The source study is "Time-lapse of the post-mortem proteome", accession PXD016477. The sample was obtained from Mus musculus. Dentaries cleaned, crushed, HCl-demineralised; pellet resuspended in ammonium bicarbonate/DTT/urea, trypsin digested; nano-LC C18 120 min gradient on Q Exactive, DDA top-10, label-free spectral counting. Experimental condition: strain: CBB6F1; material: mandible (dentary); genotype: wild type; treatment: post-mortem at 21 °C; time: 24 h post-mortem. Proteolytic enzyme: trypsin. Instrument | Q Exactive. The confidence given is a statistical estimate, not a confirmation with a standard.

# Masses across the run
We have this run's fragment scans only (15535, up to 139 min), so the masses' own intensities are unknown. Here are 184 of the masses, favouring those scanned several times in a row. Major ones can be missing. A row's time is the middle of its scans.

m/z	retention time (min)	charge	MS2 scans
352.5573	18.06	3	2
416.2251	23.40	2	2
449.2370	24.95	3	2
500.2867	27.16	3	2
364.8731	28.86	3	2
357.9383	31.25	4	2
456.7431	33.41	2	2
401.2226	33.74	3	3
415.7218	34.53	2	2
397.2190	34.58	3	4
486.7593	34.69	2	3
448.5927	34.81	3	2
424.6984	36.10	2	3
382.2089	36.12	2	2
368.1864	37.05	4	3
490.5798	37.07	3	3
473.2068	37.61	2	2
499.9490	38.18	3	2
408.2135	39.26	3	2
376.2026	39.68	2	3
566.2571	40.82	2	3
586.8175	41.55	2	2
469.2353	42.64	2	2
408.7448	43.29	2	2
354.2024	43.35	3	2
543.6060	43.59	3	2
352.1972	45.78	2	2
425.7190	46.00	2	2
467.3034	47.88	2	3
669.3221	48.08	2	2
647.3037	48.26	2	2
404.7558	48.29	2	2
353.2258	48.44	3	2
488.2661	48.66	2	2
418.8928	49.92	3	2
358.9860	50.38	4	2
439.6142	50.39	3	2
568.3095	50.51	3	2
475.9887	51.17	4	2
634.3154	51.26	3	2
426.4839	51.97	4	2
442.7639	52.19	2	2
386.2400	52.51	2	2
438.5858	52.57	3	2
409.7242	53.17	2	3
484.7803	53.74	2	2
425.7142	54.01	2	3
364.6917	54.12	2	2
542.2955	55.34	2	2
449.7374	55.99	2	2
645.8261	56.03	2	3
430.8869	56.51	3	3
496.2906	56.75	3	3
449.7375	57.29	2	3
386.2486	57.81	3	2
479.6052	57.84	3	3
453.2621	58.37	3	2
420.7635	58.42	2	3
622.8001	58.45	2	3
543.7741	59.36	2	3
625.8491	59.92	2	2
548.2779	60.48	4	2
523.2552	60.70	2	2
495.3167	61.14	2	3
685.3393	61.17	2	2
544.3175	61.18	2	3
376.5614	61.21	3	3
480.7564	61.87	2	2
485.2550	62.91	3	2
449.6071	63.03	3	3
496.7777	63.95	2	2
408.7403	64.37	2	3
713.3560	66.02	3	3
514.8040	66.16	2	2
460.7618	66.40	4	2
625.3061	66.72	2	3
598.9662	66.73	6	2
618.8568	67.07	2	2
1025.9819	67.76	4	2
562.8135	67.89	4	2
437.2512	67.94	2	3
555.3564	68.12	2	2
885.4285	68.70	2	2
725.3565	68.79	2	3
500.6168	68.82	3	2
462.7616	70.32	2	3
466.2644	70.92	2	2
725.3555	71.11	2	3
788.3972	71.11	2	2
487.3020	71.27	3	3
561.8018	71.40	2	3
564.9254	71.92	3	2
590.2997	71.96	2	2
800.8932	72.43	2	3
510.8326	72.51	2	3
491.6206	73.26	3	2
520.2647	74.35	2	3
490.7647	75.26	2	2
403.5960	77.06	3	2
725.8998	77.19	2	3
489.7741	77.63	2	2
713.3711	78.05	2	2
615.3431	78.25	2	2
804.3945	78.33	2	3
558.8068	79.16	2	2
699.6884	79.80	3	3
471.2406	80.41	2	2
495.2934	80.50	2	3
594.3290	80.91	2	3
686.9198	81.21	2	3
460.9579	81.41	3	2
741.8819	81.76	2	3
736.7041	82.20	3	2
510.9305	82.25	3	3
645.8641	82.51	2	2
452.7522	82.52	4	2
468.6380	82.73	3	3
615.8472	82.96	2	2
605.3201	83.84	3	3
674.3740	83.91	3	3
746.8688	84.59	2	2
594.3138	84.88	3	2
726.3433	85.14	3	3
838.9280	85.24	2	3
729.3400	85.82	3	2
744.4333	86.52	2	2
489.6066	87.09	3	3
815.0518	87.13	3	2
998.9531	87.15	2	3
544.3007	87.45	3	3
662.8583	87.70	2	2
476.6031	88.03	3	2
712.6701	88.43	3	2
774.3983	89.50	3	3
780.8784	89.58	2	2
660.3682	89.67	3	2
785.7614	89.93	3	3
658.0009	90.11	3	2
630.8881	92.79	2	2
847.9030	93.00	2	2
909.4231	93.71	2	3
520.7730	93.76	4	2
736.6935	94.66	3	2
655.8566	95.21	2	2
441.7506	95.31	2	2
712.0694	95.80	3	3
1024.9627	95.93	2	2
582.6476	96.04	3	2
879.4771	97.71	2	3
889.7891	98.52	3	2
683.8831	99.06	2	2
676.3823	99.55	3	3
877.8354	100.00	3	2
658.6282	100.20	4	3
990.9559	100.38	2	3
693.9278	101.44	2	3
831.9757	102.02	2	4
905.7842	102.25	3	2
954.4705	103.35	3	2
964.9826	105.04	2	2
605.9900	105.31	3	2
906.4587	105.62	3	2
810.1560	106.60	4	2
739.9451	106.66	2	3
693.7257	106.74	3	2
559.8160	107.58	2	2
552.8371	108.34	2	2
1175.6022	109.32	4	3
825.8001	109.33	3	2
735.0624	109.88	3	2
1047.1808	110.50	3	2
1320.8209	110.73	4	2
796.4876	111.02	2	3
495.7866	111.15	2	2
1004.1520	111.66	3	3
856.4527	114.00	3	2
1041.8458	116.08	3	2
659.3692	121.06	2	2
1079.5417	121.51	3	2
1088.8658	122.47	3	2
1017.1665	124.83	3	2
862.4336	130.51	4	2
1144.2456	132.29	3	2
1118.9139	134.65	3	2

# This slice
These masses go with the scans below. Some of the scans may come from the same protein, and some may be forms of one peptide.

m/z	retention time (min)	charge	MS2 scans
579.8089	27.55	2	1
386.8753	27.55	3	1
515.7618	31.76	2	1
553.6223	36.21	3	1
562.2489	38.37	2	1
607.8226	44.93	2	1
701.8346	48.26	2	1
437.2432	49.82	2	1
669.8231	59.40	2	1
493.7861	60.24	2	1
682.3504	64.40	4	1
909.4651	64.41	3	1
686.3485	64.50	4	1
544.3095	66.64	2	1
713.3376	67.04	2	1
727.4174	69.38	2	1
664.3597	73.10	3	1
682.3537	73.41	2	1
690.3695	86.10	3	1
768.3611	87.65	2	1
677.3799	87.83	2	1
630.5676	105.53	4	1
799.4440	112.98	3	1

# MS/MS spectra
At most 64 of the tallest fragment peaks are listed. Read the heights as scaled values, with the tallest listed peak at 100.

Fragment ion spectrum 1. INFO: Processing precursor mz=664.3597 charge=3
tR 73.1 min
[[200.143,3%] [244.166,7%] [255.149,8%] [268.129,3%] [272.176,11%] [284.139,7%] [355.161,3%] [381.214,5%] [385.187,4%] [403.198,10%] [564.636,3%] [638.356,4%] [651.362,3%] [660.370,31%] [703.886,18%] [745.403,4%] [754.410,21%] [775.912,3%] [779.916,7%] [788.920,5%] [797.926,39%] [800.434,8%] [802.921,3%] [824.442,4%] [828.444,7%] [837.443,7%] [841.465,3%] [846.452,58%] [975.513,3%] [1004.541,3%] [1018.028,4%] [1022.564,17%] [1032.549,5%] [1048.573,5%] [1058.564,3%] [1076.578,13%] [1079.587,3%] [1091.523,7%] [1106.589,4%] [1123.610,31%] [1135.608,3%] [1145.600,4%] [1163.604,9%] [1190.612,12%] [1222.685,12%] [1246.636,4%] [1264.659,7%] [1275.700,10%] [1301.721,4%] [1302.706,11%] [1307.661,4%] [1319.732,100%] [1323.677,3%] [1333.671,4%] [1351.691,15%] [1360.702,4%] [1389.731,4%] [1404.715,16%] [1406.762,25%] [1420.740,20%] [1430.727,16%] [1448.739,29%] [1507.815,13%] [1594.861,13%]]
Labelled peaks: 244.166: y2; 272.176: a2; 564.636: y16^3+; 651.362: y12-H2O^2+; 660.370: y12^2+; 703.886: y13^2+; 745.403: y14-H2O^2+; 754.410: y14^2+; 788.920: y15-H2O^2+; 797.926: y15^2+; 837.443: y16-H2O^2+; 846.452: y16^2+; 1022.564: y9; 1106.589: y10-NH3; 1123.610: y10; 1222.685: y11; 1301.721: y12-H2O; 1302.706: y12-NH3; 1319.732: y12; 1389.731: y13-NH3; 1406.762: y13; 1507.815: y14
Candidate sequences:
  WLPSTSPVTGYRVTTTPK 0.99

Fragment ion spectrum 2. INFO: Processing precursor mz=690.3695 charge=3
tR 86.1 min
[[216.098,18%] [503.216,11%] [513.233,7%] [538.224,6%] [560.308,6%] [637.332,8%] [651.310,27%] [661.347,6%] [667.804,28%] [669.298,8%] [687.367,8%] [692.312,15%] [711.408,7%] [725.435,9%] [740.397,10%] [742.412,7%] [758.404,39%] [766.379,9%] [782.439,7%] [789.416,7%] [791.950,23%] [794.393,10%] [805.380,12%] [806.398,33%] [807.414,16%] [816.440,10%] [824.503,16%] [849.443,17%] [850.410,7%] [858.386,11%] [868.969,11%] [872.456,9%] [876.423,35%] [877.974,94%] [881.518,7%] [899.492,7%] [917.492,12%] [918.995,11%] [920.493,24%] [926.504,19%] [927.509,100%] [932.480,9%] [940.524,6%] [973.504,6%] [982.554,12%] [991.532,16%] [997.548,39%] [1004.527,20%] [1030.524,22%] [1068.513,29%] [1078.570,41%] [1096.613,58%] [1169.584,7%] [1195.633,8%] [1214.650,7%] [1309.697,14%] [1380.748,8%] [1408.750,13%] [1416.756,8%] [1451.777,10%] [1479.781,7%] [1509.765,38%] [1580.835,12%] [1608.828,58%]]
Labelled peaks: 216.098: b2; 513.233: int PTNAE; 560.308: y5; 661.347: y6; 740.397: y7-H2O; 742.412: y14^2+; 758.404: y7; 791.950: y15^2+; 868.969: y17-H2O^2+; 872.456: y8; 877.974: y17^2+; 918.995: y18-NH3^2+; 926.504: b9; 927.509: y18^2+; 973.504: y9; 991.532: y19^2+; 1030.524: y10; 1096.613: b11; 1214.650: y12; 1408.750: b14
Candidate sequences:
  SQVGDVLRALGTNPTNAEVK 0.99

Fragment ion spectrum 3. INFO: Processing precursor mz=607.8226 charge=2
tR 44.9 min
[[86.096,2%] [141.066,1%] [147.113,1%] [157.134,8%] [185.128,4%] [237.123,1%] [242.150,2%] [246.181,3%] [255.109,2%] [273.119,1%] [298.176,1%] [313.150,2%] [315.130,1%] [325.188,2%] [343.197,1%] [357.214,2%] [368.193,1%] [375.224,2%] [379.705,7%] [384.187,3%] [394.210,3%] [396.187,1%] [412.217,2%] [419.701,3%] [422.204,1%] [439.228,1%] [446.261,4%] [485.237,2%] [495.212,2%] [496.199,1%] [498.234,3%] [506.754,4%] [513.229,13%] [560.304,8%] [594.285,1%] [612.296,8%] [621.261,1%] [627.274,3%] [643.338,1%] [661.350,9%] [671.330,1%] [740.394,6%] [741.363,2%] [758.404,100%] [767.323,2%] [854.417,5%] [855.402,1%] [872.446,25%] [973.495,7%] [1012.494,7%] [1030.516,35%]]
Compared with scan 2, this peptide measures about 854.46 Da lighter. Recurring here: scan 2's y5, y6, y7, y8, y9 and y10. Moved by the same mass: that scan's b11 to 242.150 (b3 here).
Labelled peaks: 86.096: imm. L/I; 147.113: y1; 157.134: a2; 185.128: b2; 242.150: b3; 246.181: y2; 255.109: int GTN-H2O; 273.119: int GTN; 313.150: int TNP; 315.130: int NAE; 325.188: b4-H2O; 343.197: b4; 357.214: y3-H2O; 375.224: y3; 379.705: y7^2+; 384.187: int PTNA; 439.228: b5-H2O; 446.261: y4; 506.754: y10-H2O^2+; 513.229: int PTNAE; 560.304: y5; 612.296: int PTNAEV; 643.338: y6-H2O; 661.350: y6; 740.394: y7-H2O; 758.404: y7; 872.446: y8; 973.495: y9; 1030.516: y10
Candidate sequences:
  ALGTNPTNAEVK 0.99

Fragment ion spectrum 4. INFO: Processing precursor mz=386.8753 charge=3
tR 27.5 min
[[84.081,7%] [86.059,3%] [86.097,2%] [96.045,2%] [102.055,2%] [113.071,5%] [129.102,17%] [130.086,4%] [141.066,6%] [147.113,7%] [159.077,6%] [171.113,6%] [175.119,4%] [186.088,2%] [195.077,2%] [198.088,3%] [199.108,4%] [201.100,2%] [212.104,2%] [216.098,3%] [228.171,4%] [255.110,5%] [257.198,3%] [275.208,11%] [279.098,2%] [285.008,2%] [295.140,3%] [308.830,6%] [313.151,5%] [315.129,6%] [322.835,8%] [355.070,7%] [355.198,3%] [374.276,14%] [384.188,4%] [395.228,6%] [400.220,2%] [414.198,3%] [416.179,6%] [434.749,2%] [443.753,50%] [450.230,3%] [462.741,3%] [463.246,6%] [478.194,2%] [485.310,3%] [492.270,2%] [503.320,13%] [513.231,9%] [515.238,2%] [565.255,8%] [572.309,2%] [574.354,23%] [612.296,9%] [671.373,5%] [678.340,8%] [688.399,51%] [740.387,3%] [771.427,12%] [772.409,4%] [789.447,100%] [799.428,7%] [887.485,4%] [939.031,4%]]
Labelled peaks: 84.081: imm. K-NH3; 102.055: imm. E; 129.102: y1-H2O; 130.086: y1-NH3; 141.066: b2-H2O; 147.113: y1; 159.077: b2; 171.113: int PT-CO; 186.088: int NA; 198.088: int TN-H2O; 199.108: int PT; 212.104: int NP; 216.098: int TN; 228.171: int VK; 255.110: b3-H2O; 257.198: y2-H2O; 275.208: y2; 295.140: int TNP-H2O; 313.151: int TNP; 315.129: int NAE; 374.276: y3; 384.188: int PTNA; 395.228: y7^2+; 414.198: int TNPT; 416.179: int TNAE; 434.749: y8-H2O^2+; 443.753: y8^2+; 485.310: y4-H2O; 503.320: y4; 513.231: int PTNAE; 574.354: y5; 612.296: int PTNAEV; 671.373: y6-NH3; 688.399: y6; 789.447: y7
Candidate sequences:
  GTNPTNAEVKK 0.99

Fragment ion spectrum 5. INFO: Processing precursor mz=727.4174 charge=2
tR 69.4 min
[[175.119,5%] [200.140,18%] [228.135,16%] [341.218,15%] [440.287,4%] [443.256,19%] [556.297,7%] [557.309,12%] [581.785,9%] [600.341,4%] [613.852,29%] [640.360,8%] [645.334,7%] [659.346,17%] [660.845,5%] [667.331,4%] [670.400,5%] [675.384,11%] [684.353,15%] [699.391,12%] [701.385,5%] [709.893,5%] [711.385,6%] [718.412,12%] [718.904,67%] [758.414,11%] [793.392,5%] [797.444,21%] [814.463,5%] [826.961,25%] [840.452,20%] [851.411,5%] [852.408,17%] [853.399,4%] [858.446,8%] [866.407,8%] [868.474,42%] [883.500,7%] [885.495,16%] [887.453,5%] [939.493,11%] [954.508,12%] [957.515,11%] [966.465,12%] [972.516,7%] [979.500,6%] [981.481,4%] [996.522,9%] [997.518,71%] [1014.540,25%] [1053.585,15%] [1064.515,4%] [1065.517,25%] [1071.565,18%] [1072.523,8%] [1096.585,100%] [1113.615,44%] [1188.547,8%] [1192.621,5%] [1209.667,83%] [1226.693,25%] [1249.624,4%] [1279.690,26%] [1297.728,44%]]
Labelled peaks: 175.119: y1; 200.140: a2; 228.135: b2; 341.218: b3; 440.287: b4; 443.256: y7^2+; 556.297: y4-NH3; 557.309: y9^2+; 613.852: y10^2+; 640.360: b6; 670.400: y11^2+; 684.353: y5-NH3; 701.385: y5; 718.412: precursor-H2O^2+; 718.904: precursor-NH3^2+; 797.444: y6-NH3; 814.463: y6; 868.474: y7-NH3; 885.495: y7; 996.522: y8-H2O; 997.518: y8-NH3; 1014.540: y8; 1096.585: y9-NH3; 1113.615: y9; 1209.667: y10-NH3; 1226.693: y10
Candidate sequences:
  NIIVEALQNQRR 0.99

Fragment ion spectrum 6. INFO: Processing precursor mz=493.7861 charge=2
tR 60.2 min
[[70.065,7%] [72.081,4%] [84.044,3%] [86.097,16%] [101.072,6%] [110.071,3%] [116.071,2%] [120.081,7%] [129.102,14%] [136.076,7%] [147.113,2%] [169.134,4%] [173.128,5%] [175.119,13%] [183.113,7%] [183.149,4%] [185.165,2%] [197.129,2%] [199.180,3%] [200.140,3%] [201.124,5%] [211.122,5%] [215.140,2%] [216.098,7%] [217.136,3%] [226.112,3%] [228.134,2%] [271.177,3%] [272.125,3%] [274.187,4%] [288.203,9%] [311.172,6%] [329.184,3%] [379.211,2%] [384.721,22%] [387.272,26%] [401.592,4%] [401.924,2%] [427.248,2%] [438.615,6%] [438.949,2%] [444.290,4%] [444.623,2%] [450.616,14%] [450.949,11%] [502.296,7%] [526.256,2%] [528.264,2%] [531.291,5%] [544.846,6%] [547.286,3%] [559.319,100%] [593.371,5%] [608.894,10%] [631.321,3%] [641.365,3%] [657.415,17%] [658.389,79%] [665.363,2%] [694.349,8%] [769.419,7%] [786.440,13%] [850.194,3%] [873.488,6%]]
Labelled peaks: 72.081: imm. V; 84.044: imm. Q-NH3; 86.097: imm. L/I; 101.072: imm. Q; 173.128: a2; 175.119: y1; 183.113: b2-H2O; 200.140: int QV-CO; 201.124: b2; 216.098: int SQ; 228.134: int QV; 271.177: y2-NH3; 272.125: int VGD; 288.203: y2; 311.172: b3-H2O; 329.184: b3; 384.721: y7-H2O^2+; 387.272: y3; 502.296: y4; 559.319: y5; 641.365: y6-NH3; 658.389: y6; 769.419: y7-NH3; 786.440: y7; 873.488: y8
Candidate sequences:
  LSQVGDVLR 0.99

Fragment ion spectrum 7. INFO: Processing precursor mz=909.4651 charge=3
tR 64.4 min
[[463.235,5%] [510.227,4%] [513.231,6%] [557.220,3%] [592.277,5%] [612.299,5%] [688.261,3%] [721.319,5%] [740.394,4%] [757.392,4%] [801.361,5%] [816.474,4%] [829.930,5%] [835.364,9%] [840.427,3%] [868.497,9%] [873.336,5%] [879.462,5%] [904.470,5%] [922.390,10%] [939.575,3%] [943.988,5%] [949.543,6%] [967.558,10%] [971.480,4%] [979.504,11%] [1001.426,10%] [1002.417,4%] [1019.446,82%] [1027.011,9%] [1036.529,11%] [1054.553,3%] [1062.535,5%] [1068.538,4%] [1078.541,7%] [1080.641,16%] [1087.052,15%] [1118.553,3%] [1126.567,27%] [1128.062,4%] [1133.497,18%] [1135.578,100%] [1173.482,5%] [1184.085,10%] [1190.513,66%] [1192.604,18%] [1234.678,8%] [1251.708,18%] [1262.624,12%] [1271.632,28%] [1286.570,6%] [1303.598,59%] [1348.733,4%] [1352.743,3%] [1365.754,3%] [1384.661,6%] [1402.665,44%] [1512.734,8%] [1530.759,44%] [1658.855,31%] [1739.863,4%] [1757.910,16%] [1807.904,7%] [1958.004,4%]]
Against scan 3, the neutral mass is about 1511.74 Da heavier. Shifted by that mass, divided by the ion's charge: that scan's y1 to 1658.855 (y15 here), y2 to 1757.910 (y16 here), y4 to 1958.004 (y18 here), y7^2+ to 1135.578 (y21^2+ here).
Labelled peaks: 463.235: y4; 510.227: y9^2+; 513.231: int PTNAE; 557.220: int PSNEE; 592.277: y5; 612.299: int PTNAEV; 688.261: int PSNEEM; 721.319: y6; 829.930: y15^2+; 835.364: y7; 840.427: b9; 879.462: y16^2+; 922.390: y8; 943.988: y17^2+; 979.504: y18^2+; 1002.417: y9-NH3; 1019.446: y9; 1036.529: y19^2+; 1068.538: b11; 1078.541: y20-NH3^2+; 1087.052: y20^2+; 1126.567: y21-H2O^2+; 1133.497: y10; 1135.578: y21^2+; 1173.482: y11-NH3; 1184.085: y22-NH3^2+; 1190.513: y11; 1192.604: y22^2+; 1262.624: y24-H2O^2+; 1271.632: y24^2+; 1286.570: y12-NH3; 1303.598: y12; 1384.661: y13-H2O; 1402.665: y13; 1530.759: y14; 1658.855: y15; 1757.910: y16; 1958.004: y18
Candidate sequences:
  ALGTNPTNAEVKKVLGNPSNEEMNAK 0.99

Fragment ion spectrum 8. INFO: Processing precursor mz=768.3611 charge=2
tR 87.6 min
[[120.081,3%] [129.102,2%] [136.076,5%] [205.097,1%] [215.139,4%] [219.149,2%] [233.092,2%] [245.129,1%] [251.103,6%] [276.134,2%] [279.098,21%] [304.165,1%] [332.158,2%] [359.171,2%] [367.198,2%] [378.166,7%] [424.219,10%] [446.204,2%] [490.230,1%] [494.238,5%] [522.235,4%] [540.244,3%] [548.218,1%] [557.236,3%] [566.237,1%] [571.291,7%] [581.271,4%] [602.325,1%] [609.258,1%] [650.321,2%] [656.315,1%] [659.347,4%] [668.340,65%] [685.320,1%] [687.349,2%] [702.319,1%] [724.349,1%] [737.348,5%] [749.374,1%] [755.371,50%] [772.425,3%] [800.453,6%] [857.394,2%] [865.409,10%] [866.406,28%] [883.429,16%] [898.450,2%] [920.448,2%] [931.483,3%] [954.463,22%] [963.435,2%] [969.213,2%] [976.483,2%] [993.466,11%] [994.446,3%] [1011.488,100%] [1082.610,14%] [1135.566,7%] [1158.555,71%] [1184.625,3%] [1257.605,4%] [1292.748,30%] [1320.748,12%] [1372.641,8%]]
Labelled peaks: 120.081: imm. F; 129.102: y1-H2O; 136.076: imm. Y; 205.097: int FG; 245.129: int PF; 251.103: a2; 276.134: int FGA; 279.098: b2; 304.165: int VFG; 332.158: int SPF; 359.171: int PFGG; 367.198: y3; 378.166: b3; 424.219: y4; 522.235: int PFGGY; 571.291: y5; 668.340: y6; 755.371: y7; 865.409: y8-H2O; 866.406: y8-NH3; 883.429: y8; 954.463: y9; 1011.488: y10; 1158.555: y11; 1372.641: y13
Candidate sequences:
  YDVFGAQSPFGGYK 0.99

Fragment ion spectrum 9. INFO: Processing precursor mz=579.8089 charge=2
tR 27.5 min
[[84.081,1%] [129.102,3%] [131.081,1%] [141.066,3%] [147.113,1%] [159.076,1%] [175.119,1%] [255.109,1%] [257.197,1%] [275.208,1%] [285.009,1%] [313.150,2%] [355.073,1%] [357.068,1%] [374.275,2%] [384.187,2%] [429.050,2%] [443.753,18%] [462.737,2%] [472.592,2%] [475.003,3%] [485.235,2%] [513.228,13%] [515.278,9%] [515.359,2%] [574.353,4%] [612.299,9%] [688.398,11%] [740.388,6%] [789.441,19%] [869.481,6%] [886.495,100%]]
The same neutral mass as scan 4, at another charge and at about the same time. Recurring here: scan 4's b2, y1, y2, y3, y5, y6, y7 and y8^2+.
Labelled peaks: 84.081: imm. K-NH3; 129.102: y1-H2O; 131.081: a2; 141.066: b2-H2O; 147.113: y1; 159.076: b2; 255.109: b3-H2O; 257.197: y2-H2O; 275.208: y2; 313.150: int TNP; 374.275: y3; 384.187: int PTNA; 443.753: y8^2+; 513.228: int PTNAE; 574.353: y5; 612.299: int PTNAEV; 688.398: y6; 789.441: y7; 886.495: y8
Candidate sequences:
  GTNPTNAEVKK 0.99

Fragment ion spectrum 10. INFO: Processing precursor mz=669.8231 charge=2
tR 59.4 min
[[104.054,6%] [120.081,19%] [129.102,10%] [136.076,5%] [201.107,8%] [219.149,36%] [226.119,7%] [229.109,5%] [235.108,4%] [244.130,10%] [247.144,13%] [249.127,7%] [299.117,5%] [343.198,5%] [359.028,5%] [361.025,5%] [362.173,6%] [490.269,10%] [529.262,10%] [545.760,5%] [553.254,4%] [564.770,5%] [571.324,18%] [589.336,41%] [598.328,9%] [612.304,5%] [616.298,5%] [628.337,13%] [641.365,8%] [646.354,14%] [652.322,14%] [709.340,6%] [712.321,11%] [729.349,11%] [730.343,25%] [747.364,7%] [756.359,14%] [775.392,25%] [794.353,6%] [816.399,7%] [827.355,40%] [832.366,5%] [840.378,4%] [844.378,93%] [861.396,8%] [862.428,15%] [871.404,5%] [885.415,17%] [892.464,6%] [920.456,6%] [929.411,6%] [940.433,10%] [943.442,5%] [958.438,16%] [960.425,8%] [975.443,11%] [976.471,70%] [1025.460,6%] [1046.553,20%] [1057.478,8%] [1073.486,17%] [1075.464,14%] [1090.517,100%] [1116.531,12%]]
Labelled peaks: 104.054: imm. M; 120.081: imm. F; 219.149: a2; 244.130: int DK; 247.144: b2; 249.127: y2; 343.198: int VDK; 362.173: b3; 490.269: b4; 545.760: b10^2+; 571.324: b5-H2O; 589.336: b5; 628.337: b6-H2O; 646.354: b6; 775.392: b7; 832.366: y8-NH3; 862.428: b8; 976.471: b9; 1073.486: b10-NH3; 1075.464: y10-NH3; 1090.517: b10
Candidate sequences:
  FVDKVGESNNMV 0.99

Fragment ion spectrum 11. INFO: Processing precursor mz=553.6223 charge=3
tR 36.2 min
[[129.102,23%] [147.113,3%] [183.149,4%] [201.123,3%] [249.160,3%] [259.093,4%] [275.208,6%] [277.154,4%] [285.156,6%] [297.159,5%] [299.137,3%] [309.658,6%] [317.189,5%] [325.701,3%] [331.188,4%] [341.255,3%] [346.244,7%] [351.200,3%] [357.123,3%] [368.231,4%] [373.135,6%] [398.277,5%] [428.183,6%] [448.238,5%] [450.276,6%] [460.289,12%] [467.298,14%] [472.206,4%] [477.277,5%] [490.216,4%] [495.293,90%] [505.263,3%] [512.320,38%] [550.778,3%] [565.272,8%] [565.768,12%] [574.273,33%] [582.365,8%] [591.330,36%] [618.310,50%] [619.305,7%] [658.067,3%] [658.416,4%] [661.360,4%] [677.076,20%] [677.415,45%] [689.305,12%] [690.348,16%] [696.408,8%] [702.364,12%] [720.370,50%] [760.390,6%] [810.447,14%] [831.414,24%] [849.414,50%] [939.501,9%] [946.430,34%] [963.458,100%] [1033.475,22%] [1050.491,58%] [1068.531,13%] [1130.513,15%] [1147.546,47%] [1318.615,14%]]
Labelled peaks: 129.102: y1-H2O; 147.113: y1; 259.093: int EE; 275.208: y2; 285.156: int LGN; 299.137: int NPS; 341.255: b3; 346.244: y3; 373.135: int NEE; 398.277: b4; 460.289: y4; 495.293: b5-NH3; 512.320: b5; 565.272: y10-H2O^2+; 565.768: y10-NH3^2+; 574.273: y10^2+; 591.330: y5; 696.408: b7; 702.364: y6-H2O; 720.370: y6; 810.447: b8; 849.414: y7; 946.430: y8-NH3; 963.458: y8; 1050.491: y9; 1068.531: b10; 1130.513: y10-NH3; 1147.546: y10; 1318.615: y12
Candidate sequences:
  KVLGNPSNEEMNAKK 0.99

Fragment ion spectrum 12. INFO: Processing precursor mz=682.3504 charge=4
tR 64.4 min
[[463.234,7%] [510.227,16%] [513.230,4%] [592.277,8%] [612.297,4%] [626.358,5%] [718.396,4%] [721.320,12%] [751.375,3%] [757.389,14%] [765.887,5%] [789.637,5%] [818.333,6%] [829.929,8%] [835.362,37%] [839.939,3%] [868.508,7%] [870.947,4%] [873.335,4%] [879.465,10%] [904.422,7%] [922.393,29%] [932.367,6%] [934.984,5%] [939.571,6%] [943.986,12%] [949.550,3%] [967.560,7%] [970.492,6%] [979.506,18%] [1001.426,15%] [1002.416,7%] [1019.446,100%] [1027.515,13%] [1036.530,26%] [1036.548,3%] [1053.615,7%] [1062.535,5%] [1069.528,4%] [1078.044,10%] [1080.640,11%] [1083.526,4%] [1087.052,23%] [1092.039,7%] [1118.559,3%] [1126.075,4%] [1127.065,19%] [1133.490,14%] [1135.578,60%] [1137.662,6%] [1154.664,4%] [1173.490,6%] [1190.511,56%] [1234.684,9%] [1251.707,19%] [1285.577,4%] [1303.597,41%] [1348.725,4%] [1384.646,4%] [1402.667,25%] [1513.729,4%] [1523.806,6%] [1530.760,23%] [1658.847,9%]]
The same neutral mass as scan 7, in a different charge state and at about the same time. Recurring here: that scan's y15, y15^2+, y16^2+, y17^2+, y18^2+, y19^2+, y20^2+ and y21^2+.
Labelled peaks: 463.234: y4; 510.227: y9^2+; 513.230: int PTNAE; 592.277: y5; 612.297: int PTNAEV; 721.320: y6; 751.375: b8-H2O; 757.389: y21^3+; 765.887: y14^2+; 818.333: y7-NH3; 829.929: y15^2+; 835.362: y7; 870.947: y16-NH3^2+; 879.465: y16^2+; 922.393: y8; 934.984: y17-H2O^2+; 943.986: y17^2+; 970.492: y18-H2O^2+; 979.506: y18^2+; 1002.416: y9-NH3; 1019.446: y9; 1027.515: y19-H2O^2+; 1036.530: y19^2+; 1078.044: y20-H2O^2+; 1087.052: y20^2+; 1127.065: y21-NH3^2+; 1133.490: y10; 1135.578: y21^2+; 1173.490: y11-NH3; 1190.511: y11; 1285.577: y12-H2O; 1303.597: y12; 1384.646: y13-H2O; 1402.667: y13; 1513.729: y14-NH3; 1530.760: y14; 1658.847: y15
Candidate sequences:
  ALGTNPTNAEVKKVLGNPSNEEMNAK 0.99

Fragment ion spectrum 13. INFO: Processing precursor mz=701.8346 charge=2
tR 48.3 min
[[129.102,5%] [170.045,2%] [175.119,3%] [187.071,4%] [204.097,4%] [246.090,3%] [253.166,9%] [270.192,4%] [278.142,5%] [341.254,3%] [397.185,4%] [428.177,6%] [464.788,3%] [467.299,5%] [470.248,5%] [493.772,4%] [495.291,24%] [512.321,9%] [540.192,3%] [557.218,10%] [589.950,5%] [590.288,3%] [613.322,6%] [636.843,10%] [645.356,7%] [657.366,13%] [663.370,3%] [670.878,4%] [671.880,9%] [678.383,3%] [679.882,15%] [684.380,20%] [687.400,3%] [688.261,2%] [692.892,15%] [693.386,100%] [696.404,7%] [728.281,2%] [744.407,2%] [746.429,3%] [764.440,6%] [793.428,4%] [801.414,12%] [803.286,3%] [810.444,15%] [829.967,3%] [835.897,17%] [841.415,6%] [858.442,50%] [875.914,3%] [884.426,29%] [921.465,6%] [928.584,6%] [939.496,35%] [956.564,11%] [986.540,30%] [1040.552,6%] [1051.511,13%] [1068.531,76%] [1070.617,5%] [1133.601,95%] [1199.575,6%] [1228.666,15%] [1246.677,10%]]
Relative to scan 11, this peptide measures about 256.19 Da lighter. Shared peaks include that scan's b3, b5, b7, b8 and b10. Moved by the same mass: that scan's y4 to 204.097 (y2 here).
Labelled peaks: 187.071: y2-NH3; 204.097: y2; 341.254: b3; 428.177: int PSNE; 470.248: b9^2+; 495.291: b5-NH3; 512.321: b5; 557.218: int PSNEE; 678.383: b7-H2O; 688.261: int PSNEEM; 696.404: b7; 793.428: b8-NH3; 810.444: b8; 921.465: b9-H2O; 939.496: b9; 1051.511: b10-NH3; 1068.531: b10; 1199.575: b11
Candidate sequences:
  KVLGNPSNEEMNA 0.99

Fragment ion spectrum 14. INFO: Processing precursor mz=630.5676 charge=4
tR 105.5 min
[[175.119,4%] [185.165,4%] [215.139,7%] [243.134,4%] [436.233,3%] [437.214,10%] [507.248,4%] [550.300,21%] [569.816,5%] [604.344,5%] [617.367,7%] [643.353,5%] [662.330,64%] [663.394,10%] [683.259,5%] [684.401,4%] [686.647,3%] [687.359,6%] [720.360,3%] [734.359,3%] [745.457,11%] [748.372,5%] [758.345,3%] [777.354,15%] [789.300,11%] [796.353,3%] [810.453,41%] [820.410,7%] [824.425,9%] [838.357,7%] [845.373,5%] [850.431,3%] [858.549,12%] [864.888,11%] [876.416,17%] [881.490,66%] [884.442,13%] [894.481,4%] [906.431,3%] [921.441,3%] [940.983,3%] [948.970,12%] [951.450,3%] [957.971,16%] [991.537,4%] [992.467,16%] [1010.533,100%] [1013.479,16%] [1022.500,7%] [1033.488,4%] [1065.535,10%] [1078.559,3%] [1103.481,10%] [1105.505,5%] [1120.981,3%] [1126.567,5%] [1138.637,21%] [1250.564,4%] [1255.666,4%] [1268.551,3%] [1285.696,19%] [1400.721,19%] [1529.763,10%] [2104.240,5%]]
Labelled peaks: 175.119: y1; 215.139: a2; 243.134: b2; 437.214: y3; 550.300: y4; 569.816: y9^2+; 643.353: y10^2+; 810.453: y6; 820.410: y13-H2O^2+; 881.490: y7; 884.442: y14-H2O^2+; 948.970: y15-H2O^2+; 957.971: y15^2+; 1010.533: y8; 1065.535: y17^2+; 1138.637: y9; 1285.696: y10; 1400.721: y11; 1529.763: y12
Candidate sequences:
  IEFSKEQQEDFKEAFLLFDR 0.99

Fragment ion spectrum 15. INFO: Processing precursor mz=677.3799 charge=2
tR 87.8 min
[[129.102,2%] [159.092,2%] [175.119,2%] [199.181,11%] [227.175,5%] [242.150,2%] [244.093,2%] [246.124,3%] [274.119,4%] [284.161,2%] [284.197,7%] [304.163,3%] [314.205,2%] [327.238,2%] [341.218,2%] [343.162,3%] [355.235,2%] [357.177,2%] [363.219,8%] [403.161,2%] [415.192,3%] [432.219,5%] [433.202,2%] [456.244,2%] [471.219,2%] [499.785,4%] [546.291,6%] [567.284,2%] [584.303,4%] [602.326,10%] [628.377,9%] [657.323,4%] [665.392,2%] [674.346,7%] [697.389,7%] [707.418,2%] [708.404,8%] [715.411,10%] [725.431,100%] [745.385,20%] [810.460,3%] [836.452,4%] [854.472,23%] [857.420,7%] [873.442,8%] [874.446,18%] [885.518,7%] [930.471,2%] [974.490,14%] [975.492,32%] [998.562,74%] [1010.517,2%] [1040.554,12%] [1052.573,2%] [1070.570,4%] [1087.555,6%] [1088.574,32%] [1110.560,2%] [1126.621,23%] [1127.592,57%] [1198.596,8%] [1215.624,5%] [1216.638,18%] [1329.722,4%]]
Labelled peaks: 159.092: imm. W; 175.119: y1; 199.181: a2; 227.175: b2; 314.205: b3; 363.219: y7^2+; 403.161: int SWE; 628.377: y6; 707.418: y7-H2O; 708.404: y7-NH3; 725.431: y7; 854.472: y8; 1040.554: y9; 1110.560: y10-NH3; 1127.592: y10
Candidate sequences:
  LISWEPPAVSVR 0.99

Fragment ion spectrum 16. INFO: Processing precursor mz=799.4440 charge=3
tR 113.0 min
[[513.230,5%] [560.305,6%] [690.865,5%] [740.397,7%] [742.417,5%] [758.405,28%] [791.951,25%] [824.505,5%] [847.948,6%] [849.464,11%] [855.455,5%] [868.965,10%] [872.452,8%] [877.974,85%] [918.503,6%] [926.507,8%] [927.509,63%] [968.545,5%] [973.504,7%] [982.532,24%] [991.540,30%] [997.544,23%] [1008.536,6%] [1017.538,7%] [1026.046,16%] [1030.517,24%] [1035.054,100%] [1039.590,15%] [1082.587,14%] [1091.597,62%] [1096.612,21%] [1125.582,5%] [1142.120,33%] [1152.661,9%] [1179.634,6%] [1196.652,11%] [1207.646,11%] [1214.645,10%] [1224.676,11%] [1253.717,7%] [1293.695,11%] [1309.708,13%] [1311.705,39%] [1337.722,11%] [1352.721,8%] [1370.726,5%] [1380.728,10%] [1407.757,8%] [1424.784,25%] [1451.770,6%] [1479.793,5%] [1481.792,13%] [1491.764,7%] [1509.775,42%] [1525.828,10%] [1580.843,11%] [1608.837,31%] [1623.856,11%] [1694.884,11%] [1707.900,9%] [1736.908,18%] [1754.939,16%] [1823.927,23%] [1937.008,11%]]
Compared with scan 2, the neutral mass is about 327.22 Da heavier. The peaks in common include that scan's y9, y10, y12, y14^2+, y15^2+, y17^2+, y18^2+ and y19^2+. Moved by the same mass: scan 2's b9 to 1253.717 (b12 here).
Labelled peaks: 513.230: int PTNAE; 560.305: y5; 740.397: y7-H2O; 742.417: y14^2+; 758.405: y7; 791.951: y15^2+; 849.464: y16^2+; 868.965: y17-H2O^2+; 872.452: y8; 877.974: y17^2+; 918.503: y18-H2O^2+; 927.509: y18^2+; 973.504: y9; 982.532: y19-H2O^2+; 991.540: y19^2+; 1026.046: y20-H2O^2+; 1030.517: y10; 1035.054: y20^2+; 1082.587: y21-H2O^2+; 1091.597: y21^2+; 1125.582: y11-H2O; 1142.120: y22^2+; 1214.645: y12; 1253.717: b12; 1352.721: y13-H2O; 1754.939: y17
Candidate sequences:
  ITLSQVGDVLRALGTNPTNAEVK 0.99

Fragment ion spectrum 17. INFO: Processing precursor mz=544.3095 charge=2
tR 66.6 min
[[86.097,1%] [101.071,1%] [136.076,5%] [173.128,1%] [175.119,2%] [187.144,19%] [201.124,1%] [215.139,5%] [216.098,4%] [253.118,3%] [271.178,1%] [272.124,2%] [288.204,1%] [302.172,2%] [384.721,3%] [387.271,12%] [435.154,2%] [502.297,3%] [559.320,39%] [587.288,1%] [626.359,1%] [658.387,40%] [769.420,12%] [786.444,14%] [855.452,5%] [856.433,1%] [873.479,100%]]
Relative to scan 6, the neutral mass is about 101.05 Da heavier. Shared peaks include that scan's y1, y2, y3, y4, y5, y6, y7 and y8. Moved by the same mass: that scan's b2 to 302.172 (b3 here).
Labelled peaks: 86.097: imm. L/I; 101.071: imm. Q; 173.128: int LS-CO; 175.119: y1; 187.144: a2; 201.124: int LS; 215.139: b2; 216.098: int SQ; 271.178: y2-NH3; 272.124: int VGD; 288.204: y2; 302.172: b3; 384.721: y7-H2O^2+; 387.271: y3; 502.297: y4; 559.320: y5; 658.387: y6; 769.420: y7-NH3; 786.444: y7; 873.479: y8
Candidate sequences:
  TLSQVGDVLR 0.99

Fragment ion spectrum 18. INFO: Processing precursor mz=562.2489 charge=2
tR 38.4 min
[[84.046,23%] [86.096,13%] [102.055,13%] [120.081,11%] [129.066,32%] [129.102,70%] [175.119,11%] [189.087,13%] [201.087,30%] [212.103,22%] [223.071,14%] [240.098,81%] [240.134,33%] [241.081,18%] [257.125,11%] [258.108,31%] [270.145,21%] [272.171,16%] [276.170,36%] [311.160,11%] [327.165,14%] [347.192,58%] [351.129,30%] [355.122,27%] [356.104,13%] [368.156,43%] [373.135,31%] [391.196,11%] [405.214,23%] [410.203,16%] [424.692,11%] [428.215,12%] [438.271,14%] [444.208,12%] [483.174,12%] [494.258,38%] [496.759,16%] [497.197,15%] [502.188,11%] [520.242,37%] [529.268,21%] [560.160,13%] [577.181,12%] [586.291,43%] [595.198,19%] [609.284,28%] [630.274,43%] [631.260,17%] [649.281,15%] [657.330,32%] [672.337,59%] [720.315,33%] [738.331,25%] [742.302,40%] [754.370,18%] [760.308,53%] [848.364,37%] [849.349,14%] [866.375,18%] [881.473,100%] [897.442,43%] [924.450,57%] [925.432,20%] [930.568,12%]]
Labelled peaks: 102.055: a1; 120.081: imm. F; 201.087: y2-H2O; 240.098: b2-H2O; 241.081: b2-NH3; 258.108: b2; 347.192: y3; 355.122: int QED-H2O; 368.156: b3-H2O; 373.135: int QED; 391.196: int DFK; 405.214: int FKE; 424.692: y7-H2O^2+; 494.258: y4; 497.197: b4-H2O; 520.242: int EDFK; 609.284: y5; 720.315: y6-H2O; 738.331: y6; 848.364: y7-H2O; 849.349: y7-NH3; 866.375: y7
Candidate sequences:
  EQQEDFKEA 0.99

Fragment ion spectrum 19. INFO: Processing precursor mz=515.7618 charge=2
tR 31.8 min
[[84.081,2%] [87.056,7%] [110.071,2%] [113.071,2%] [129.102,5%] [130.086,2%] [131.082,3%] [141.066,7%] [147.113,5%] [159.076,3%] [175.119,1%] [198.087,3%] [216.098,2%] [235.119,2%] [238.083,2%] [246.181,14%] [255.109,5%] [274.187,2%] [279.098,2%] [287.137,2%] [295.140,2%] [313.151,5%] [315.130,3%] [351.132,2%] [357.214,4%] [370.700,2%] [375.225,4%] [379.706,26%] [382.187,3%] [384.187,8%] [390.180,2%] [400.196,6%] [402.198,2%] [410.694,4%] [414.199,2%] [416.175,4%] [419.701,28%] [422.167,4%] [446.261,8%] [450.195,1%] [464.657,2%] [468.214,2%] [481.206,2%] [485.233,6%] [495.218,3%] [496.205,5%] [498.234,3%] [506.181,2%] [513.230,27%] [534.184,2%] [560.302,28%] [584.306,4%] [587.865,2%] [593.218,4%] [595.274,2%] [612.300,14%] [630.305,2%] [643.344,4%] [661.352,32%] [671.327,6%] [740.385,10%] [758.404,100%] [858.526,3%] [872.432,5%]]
Relative to scan 9, the neutral mass is about 128.09 Da lighter. The peaks in common include scan 9's b2 and y1. Shifted by that mass: that scan's y3 to 246.181 (y2 here), y5 to 446.261 (y4 here), y6 to 560.302 (y5 here), y7 to 661.352 (y6 here), y8 to 758.404 (y7 here).
Labelled peaks: 84.081: imm. K-NH3; 87.056: imm. N; 129.102: y1-H2O; 130.086: y1-NH3; 131.082: a2; 141.066: b2-H2O; 147.113: y1; 159.076: b2; 198.087: int TN-H2O; 216.098: int TN; 246.181: y2; 255.109: b3-H2O; 287.137: int TNA; 295.140: int TNP-H2O; 313.151: int TNP; 315.130: int NAE; 357.214: y3-H2O; 370.700: y7-H2O^2+; 375.225: y3; 379.706: y7^2+; 384.187: int PTNA; 414.199: int TNPT; 416.175: int TNAE; 446.261: y4; 513.230: int PTNAE; 560.302: y5; 612.300: int PTNAEV; 643.344: y6-H2O; 661.352: y6; 758.404: y7
Candidate sequences:
  GTNPTNAEVK 0.99

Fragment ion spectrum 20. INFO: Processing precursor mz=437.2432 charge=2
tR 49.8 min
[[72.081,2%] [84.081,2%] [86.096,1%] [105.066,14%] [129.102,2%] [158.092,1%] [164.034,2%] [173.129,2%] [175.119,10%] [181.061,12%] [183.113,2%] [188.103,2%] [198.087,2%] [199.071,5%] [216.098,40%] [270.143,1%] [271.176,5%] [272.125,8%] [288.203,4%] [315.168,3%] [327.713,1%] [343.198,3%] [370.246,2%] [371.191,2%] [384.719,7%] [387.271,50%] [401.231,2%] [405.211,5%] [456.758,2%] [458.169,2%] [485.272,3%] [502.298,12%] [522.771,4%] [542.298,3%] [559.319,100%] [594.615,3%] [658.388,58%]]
Against scan 6, the neutral mass is about 113.09 Da lighter. Recurring here: that scan's y1, y2, y3, y4, y5 and y6. Moved by the same mass: that scan's b3 to 216.098 (b2 here).
Labelled peaks: 72.081: imm. V; 86.096: imm. L/I; 158.092: y1-NH3; 175.119: y1; 188.103: a2; 198.087: b2-H2O; 199.071: b2-NH3; 216.098: b2; 271.176: y2-NH3; 272.125: int VGD; 288.203: y2; 315.168: b3; 370.246: y3-NH3; 371.191: int VGDV; 384.719: y7-H2O^2+; 387.271: y3; 485.272: y4-NH3; 502.298: y4; 542.298: y5-NH3; 559.319: y5; 658.388: y6
Candidate sequences:
  SQVGDVLR 0.99

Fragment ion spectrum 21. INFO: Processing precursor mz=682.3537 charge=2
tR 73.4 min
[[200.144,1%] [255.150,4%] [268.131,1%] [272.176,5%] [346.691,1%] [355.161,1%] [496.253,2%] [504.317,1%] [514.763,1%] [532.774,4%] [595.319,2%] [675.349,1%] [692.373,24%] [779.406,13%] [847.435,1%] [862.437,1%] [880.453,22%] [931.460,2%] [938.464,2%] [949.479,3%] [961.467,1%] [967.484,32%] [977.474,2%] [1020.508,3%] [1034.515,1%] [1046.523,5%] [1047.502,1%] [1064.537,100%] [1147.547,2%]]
Compared with scan 1, the neutral mass is about 627.36 Da lighter. Moved by the same mass, divided by the ion's charge: scan 1's y10 to 496.253 (y4 here), y11 to 595.319 (y5 here), y12 to 692.373 (y6 here), y12^2+ to 346.691 (y6^2+ here), y13 to 779.406 (y7 here).
Labelled peaks: 272.176: a2; 346.691: y6^2+; 496.253: y4; 532.774: y10^2+; 595.319: y5; 675.349: y6-NH3; 692.373: y6; 779.406: y7; 862.437: y8-H2O; 880.453: y8; 949.479: y9-H2O; 967.484: y9; 1046.523: y10-H2O; 1047.502: y10-NH3; 1064.537: y10
Candidate sequences:
  WLPSTSPVTGYR 0.99

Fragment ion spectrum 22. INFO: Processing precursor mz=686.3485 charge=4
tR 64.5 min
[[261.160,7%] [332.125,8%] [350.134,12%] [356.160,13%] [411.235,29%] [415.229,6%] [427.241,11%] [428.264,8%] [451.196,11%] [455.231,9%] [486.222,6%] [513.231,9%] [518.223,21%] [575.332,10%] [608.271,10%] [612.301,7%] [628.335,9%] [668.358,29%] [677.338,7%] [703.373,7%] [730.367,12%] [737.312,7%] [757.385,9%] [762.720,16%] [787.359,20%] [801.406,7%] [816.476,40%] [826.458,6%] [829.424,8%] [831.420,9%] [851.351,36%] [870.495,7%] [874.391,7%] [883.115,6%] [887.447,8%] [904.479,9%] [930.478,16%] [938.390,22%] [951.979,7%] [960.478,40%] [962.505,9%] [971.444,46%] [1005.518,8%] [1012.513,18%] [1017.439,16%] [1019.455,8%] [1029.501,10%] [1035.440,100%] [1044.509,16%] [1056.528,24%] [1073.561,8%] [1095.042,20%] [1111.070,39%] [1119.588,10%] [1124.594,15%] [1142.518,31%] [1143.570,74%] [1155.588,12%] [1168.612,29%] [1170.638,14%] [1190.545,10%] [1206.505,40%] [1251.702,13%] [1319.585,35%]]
Compared with scan 7, the neutral mass is about 15.99 Da heavier. Shifted by that mass: scan 7's y5 to 608.271, y6 to 737.312, y7 to 851.351, y8 to 938.390, y9 to 1035.440.
Labelled peaks: 415.229: y4-CH4SO; 486.222: y9-CH4SO^2+; 513.231: int PTNAE; 518.223: y9^2+; 608.271: y5; 612.301: int PTNAEV; 730.367: y20^3+; 737.312: y6; 762.720: y21^3+; 787.359: y7-CH4SO; 851.351: y7; 874.391: y8-CH4SO; 938.390: y8; 951.979: y17^2+; 971.444: y9-CH4SO; 1017.439: y9-H2O; 1035.440: y9; 1095.042: y20^2+; 1143.570: y21^2+; 1206.505: y11; 1319.585: y12
Candidate sequences:
  ALGTNPTNAEVKKVLGNPSNEEM(+15.99)NAK 0.90

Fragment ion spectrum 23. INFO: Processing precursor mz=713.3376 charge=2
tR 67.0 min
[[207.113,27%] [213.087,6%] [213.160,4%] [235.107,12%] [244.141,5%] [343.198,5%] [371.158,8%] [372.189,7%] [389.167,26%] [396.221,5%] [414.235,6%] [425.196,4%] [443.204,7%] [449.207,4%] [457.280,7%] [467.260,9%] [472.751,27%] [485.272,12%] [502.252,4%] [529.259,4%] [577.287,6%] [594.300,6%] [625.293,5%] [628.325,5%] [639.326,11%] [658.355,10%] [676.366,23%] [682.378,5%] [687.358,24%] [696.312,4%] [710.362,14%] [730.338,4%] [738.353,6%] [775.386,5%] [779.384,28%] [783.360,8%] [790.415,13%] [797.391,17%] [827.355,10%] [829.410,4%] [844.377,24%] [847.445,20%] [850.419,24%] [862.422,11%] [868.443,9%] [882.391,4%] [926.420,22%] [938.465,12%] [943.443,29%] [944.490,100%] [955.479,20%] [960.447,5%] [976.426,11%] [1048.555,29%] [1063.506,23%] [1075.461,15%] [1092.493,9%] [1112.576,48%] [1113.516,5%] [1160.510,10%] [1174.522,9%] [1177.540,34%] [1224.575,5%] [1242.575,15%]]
Compared with scan 10, the neutral mass is about 87.03 Da heavier. Moved by the same mass: that scan's b3 to 449.207 (b4 here), b4 to 577.287 (b5 here), b5 to 676.366 (b6 here), b7 to 862.422 (b8 here), b9 to 1063.506 (b10 here).
Labelled peaks: 207.113: a2; 235.107: b2; 343.198: int VDK; 414.235: int KVGE; 449.207: b4; 577.287: b5; 658.355: b6-H2O; 676.366: b6; 862.422: b8; 960.447: y9-NH3; 1063.506: b10; 1075.461: y10-NH3; 1092.493: y10; 1160.510: b11-NH3; 1174.522: y11-NH3; 1177.540: b11
Candidate sequences:
  SFVDKVGESNNMV 0.99
Another precursor seems to contribute: HAFSPVASVESASGETLHSPK/3 at m/z 713.35, with 443.204: b4; 639.326: b6; 710.362: b7; 797.391: b8; 955.479: y9

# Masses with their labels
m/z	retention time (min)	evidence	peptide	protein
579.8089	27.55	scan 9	GTNPTNAEVKK	Myl1
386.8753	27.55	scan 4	GTNPTNAEVKK	Myl1
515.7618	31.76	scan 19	GTNPTNAEVK	Myl1
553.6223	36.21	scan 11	KVLGNPSNEEMNAKK	Myl1
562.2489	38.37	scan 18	EQQEDFKEA	Myl1
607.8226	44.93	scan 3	ALGTNPTNAEVK	Myl1
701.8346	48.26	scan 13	KVLGNPSNEEMNA	Myl1
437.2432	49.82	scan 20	SQVGDVLR	Myl1
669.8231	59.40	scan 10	FVDKVGESNNMV	Golt1b
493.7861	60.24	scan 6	LSQVGDVLR	Myl1
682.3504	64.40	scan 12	ALGTNPTNAEVKKVLGNPSNEEMNAK	Myl1
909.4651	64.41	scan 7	ALGTNPTNAEVKKVLGNPSNEEMNAK	Myl1
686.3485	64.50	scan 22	ALGTNPTNAEVKKVLGNPSNEEM(+15.99)NAK	Myl1
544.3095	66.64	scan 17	TLSQVGDVLR	Myl1
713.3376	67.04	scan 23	SFVDKVGESNNMV	Golt1b
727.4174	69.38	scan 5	NIIVEALQNQRR	Fn1
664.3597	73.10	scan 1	WLPSTSPVTGYRVTTTPK	Fn1
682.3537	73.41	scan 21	WLPSTSPVTGYR	Fn1
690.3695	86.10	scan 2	SQVGDVLRALGTNPTNAEVK	Myl1
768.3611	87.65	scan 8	YDVFGAQSPFGGYK	Aldh2
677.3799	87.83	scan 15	LISWEPPAVSVR	Fn1
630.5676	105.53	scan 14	IEFSKEQQEDFKEAFLLFDR	Myl1
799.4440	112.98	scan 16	ITLSQVGDVLRALGTNPTNAEVK	Myl1

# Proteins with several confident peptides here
- Scans 1, 5, 15 and 21: 4 peptides of Fibronectin (Fn1, P11276). These scans cover residues 1555-1566, 1652-1669 and 2259-2270 of its 2477 residues.
- Scans 2, 3, 4, 6, 7, 9, 11, 12, 13, 14, 16, 17, 18, 19, 20 and 22: 13 peptides of Myosin light chain 1/3, skeletal muscle isoform (Myl1, P05977). These scans cover residues 39-58 and 64-101 of its 188 residues.
- Scans 10 and 23: 2 peptides of Vesicle transport protein GOT1B (Golt1b, Q9CR60). These scans cover residues 126-138 of its 138 residues.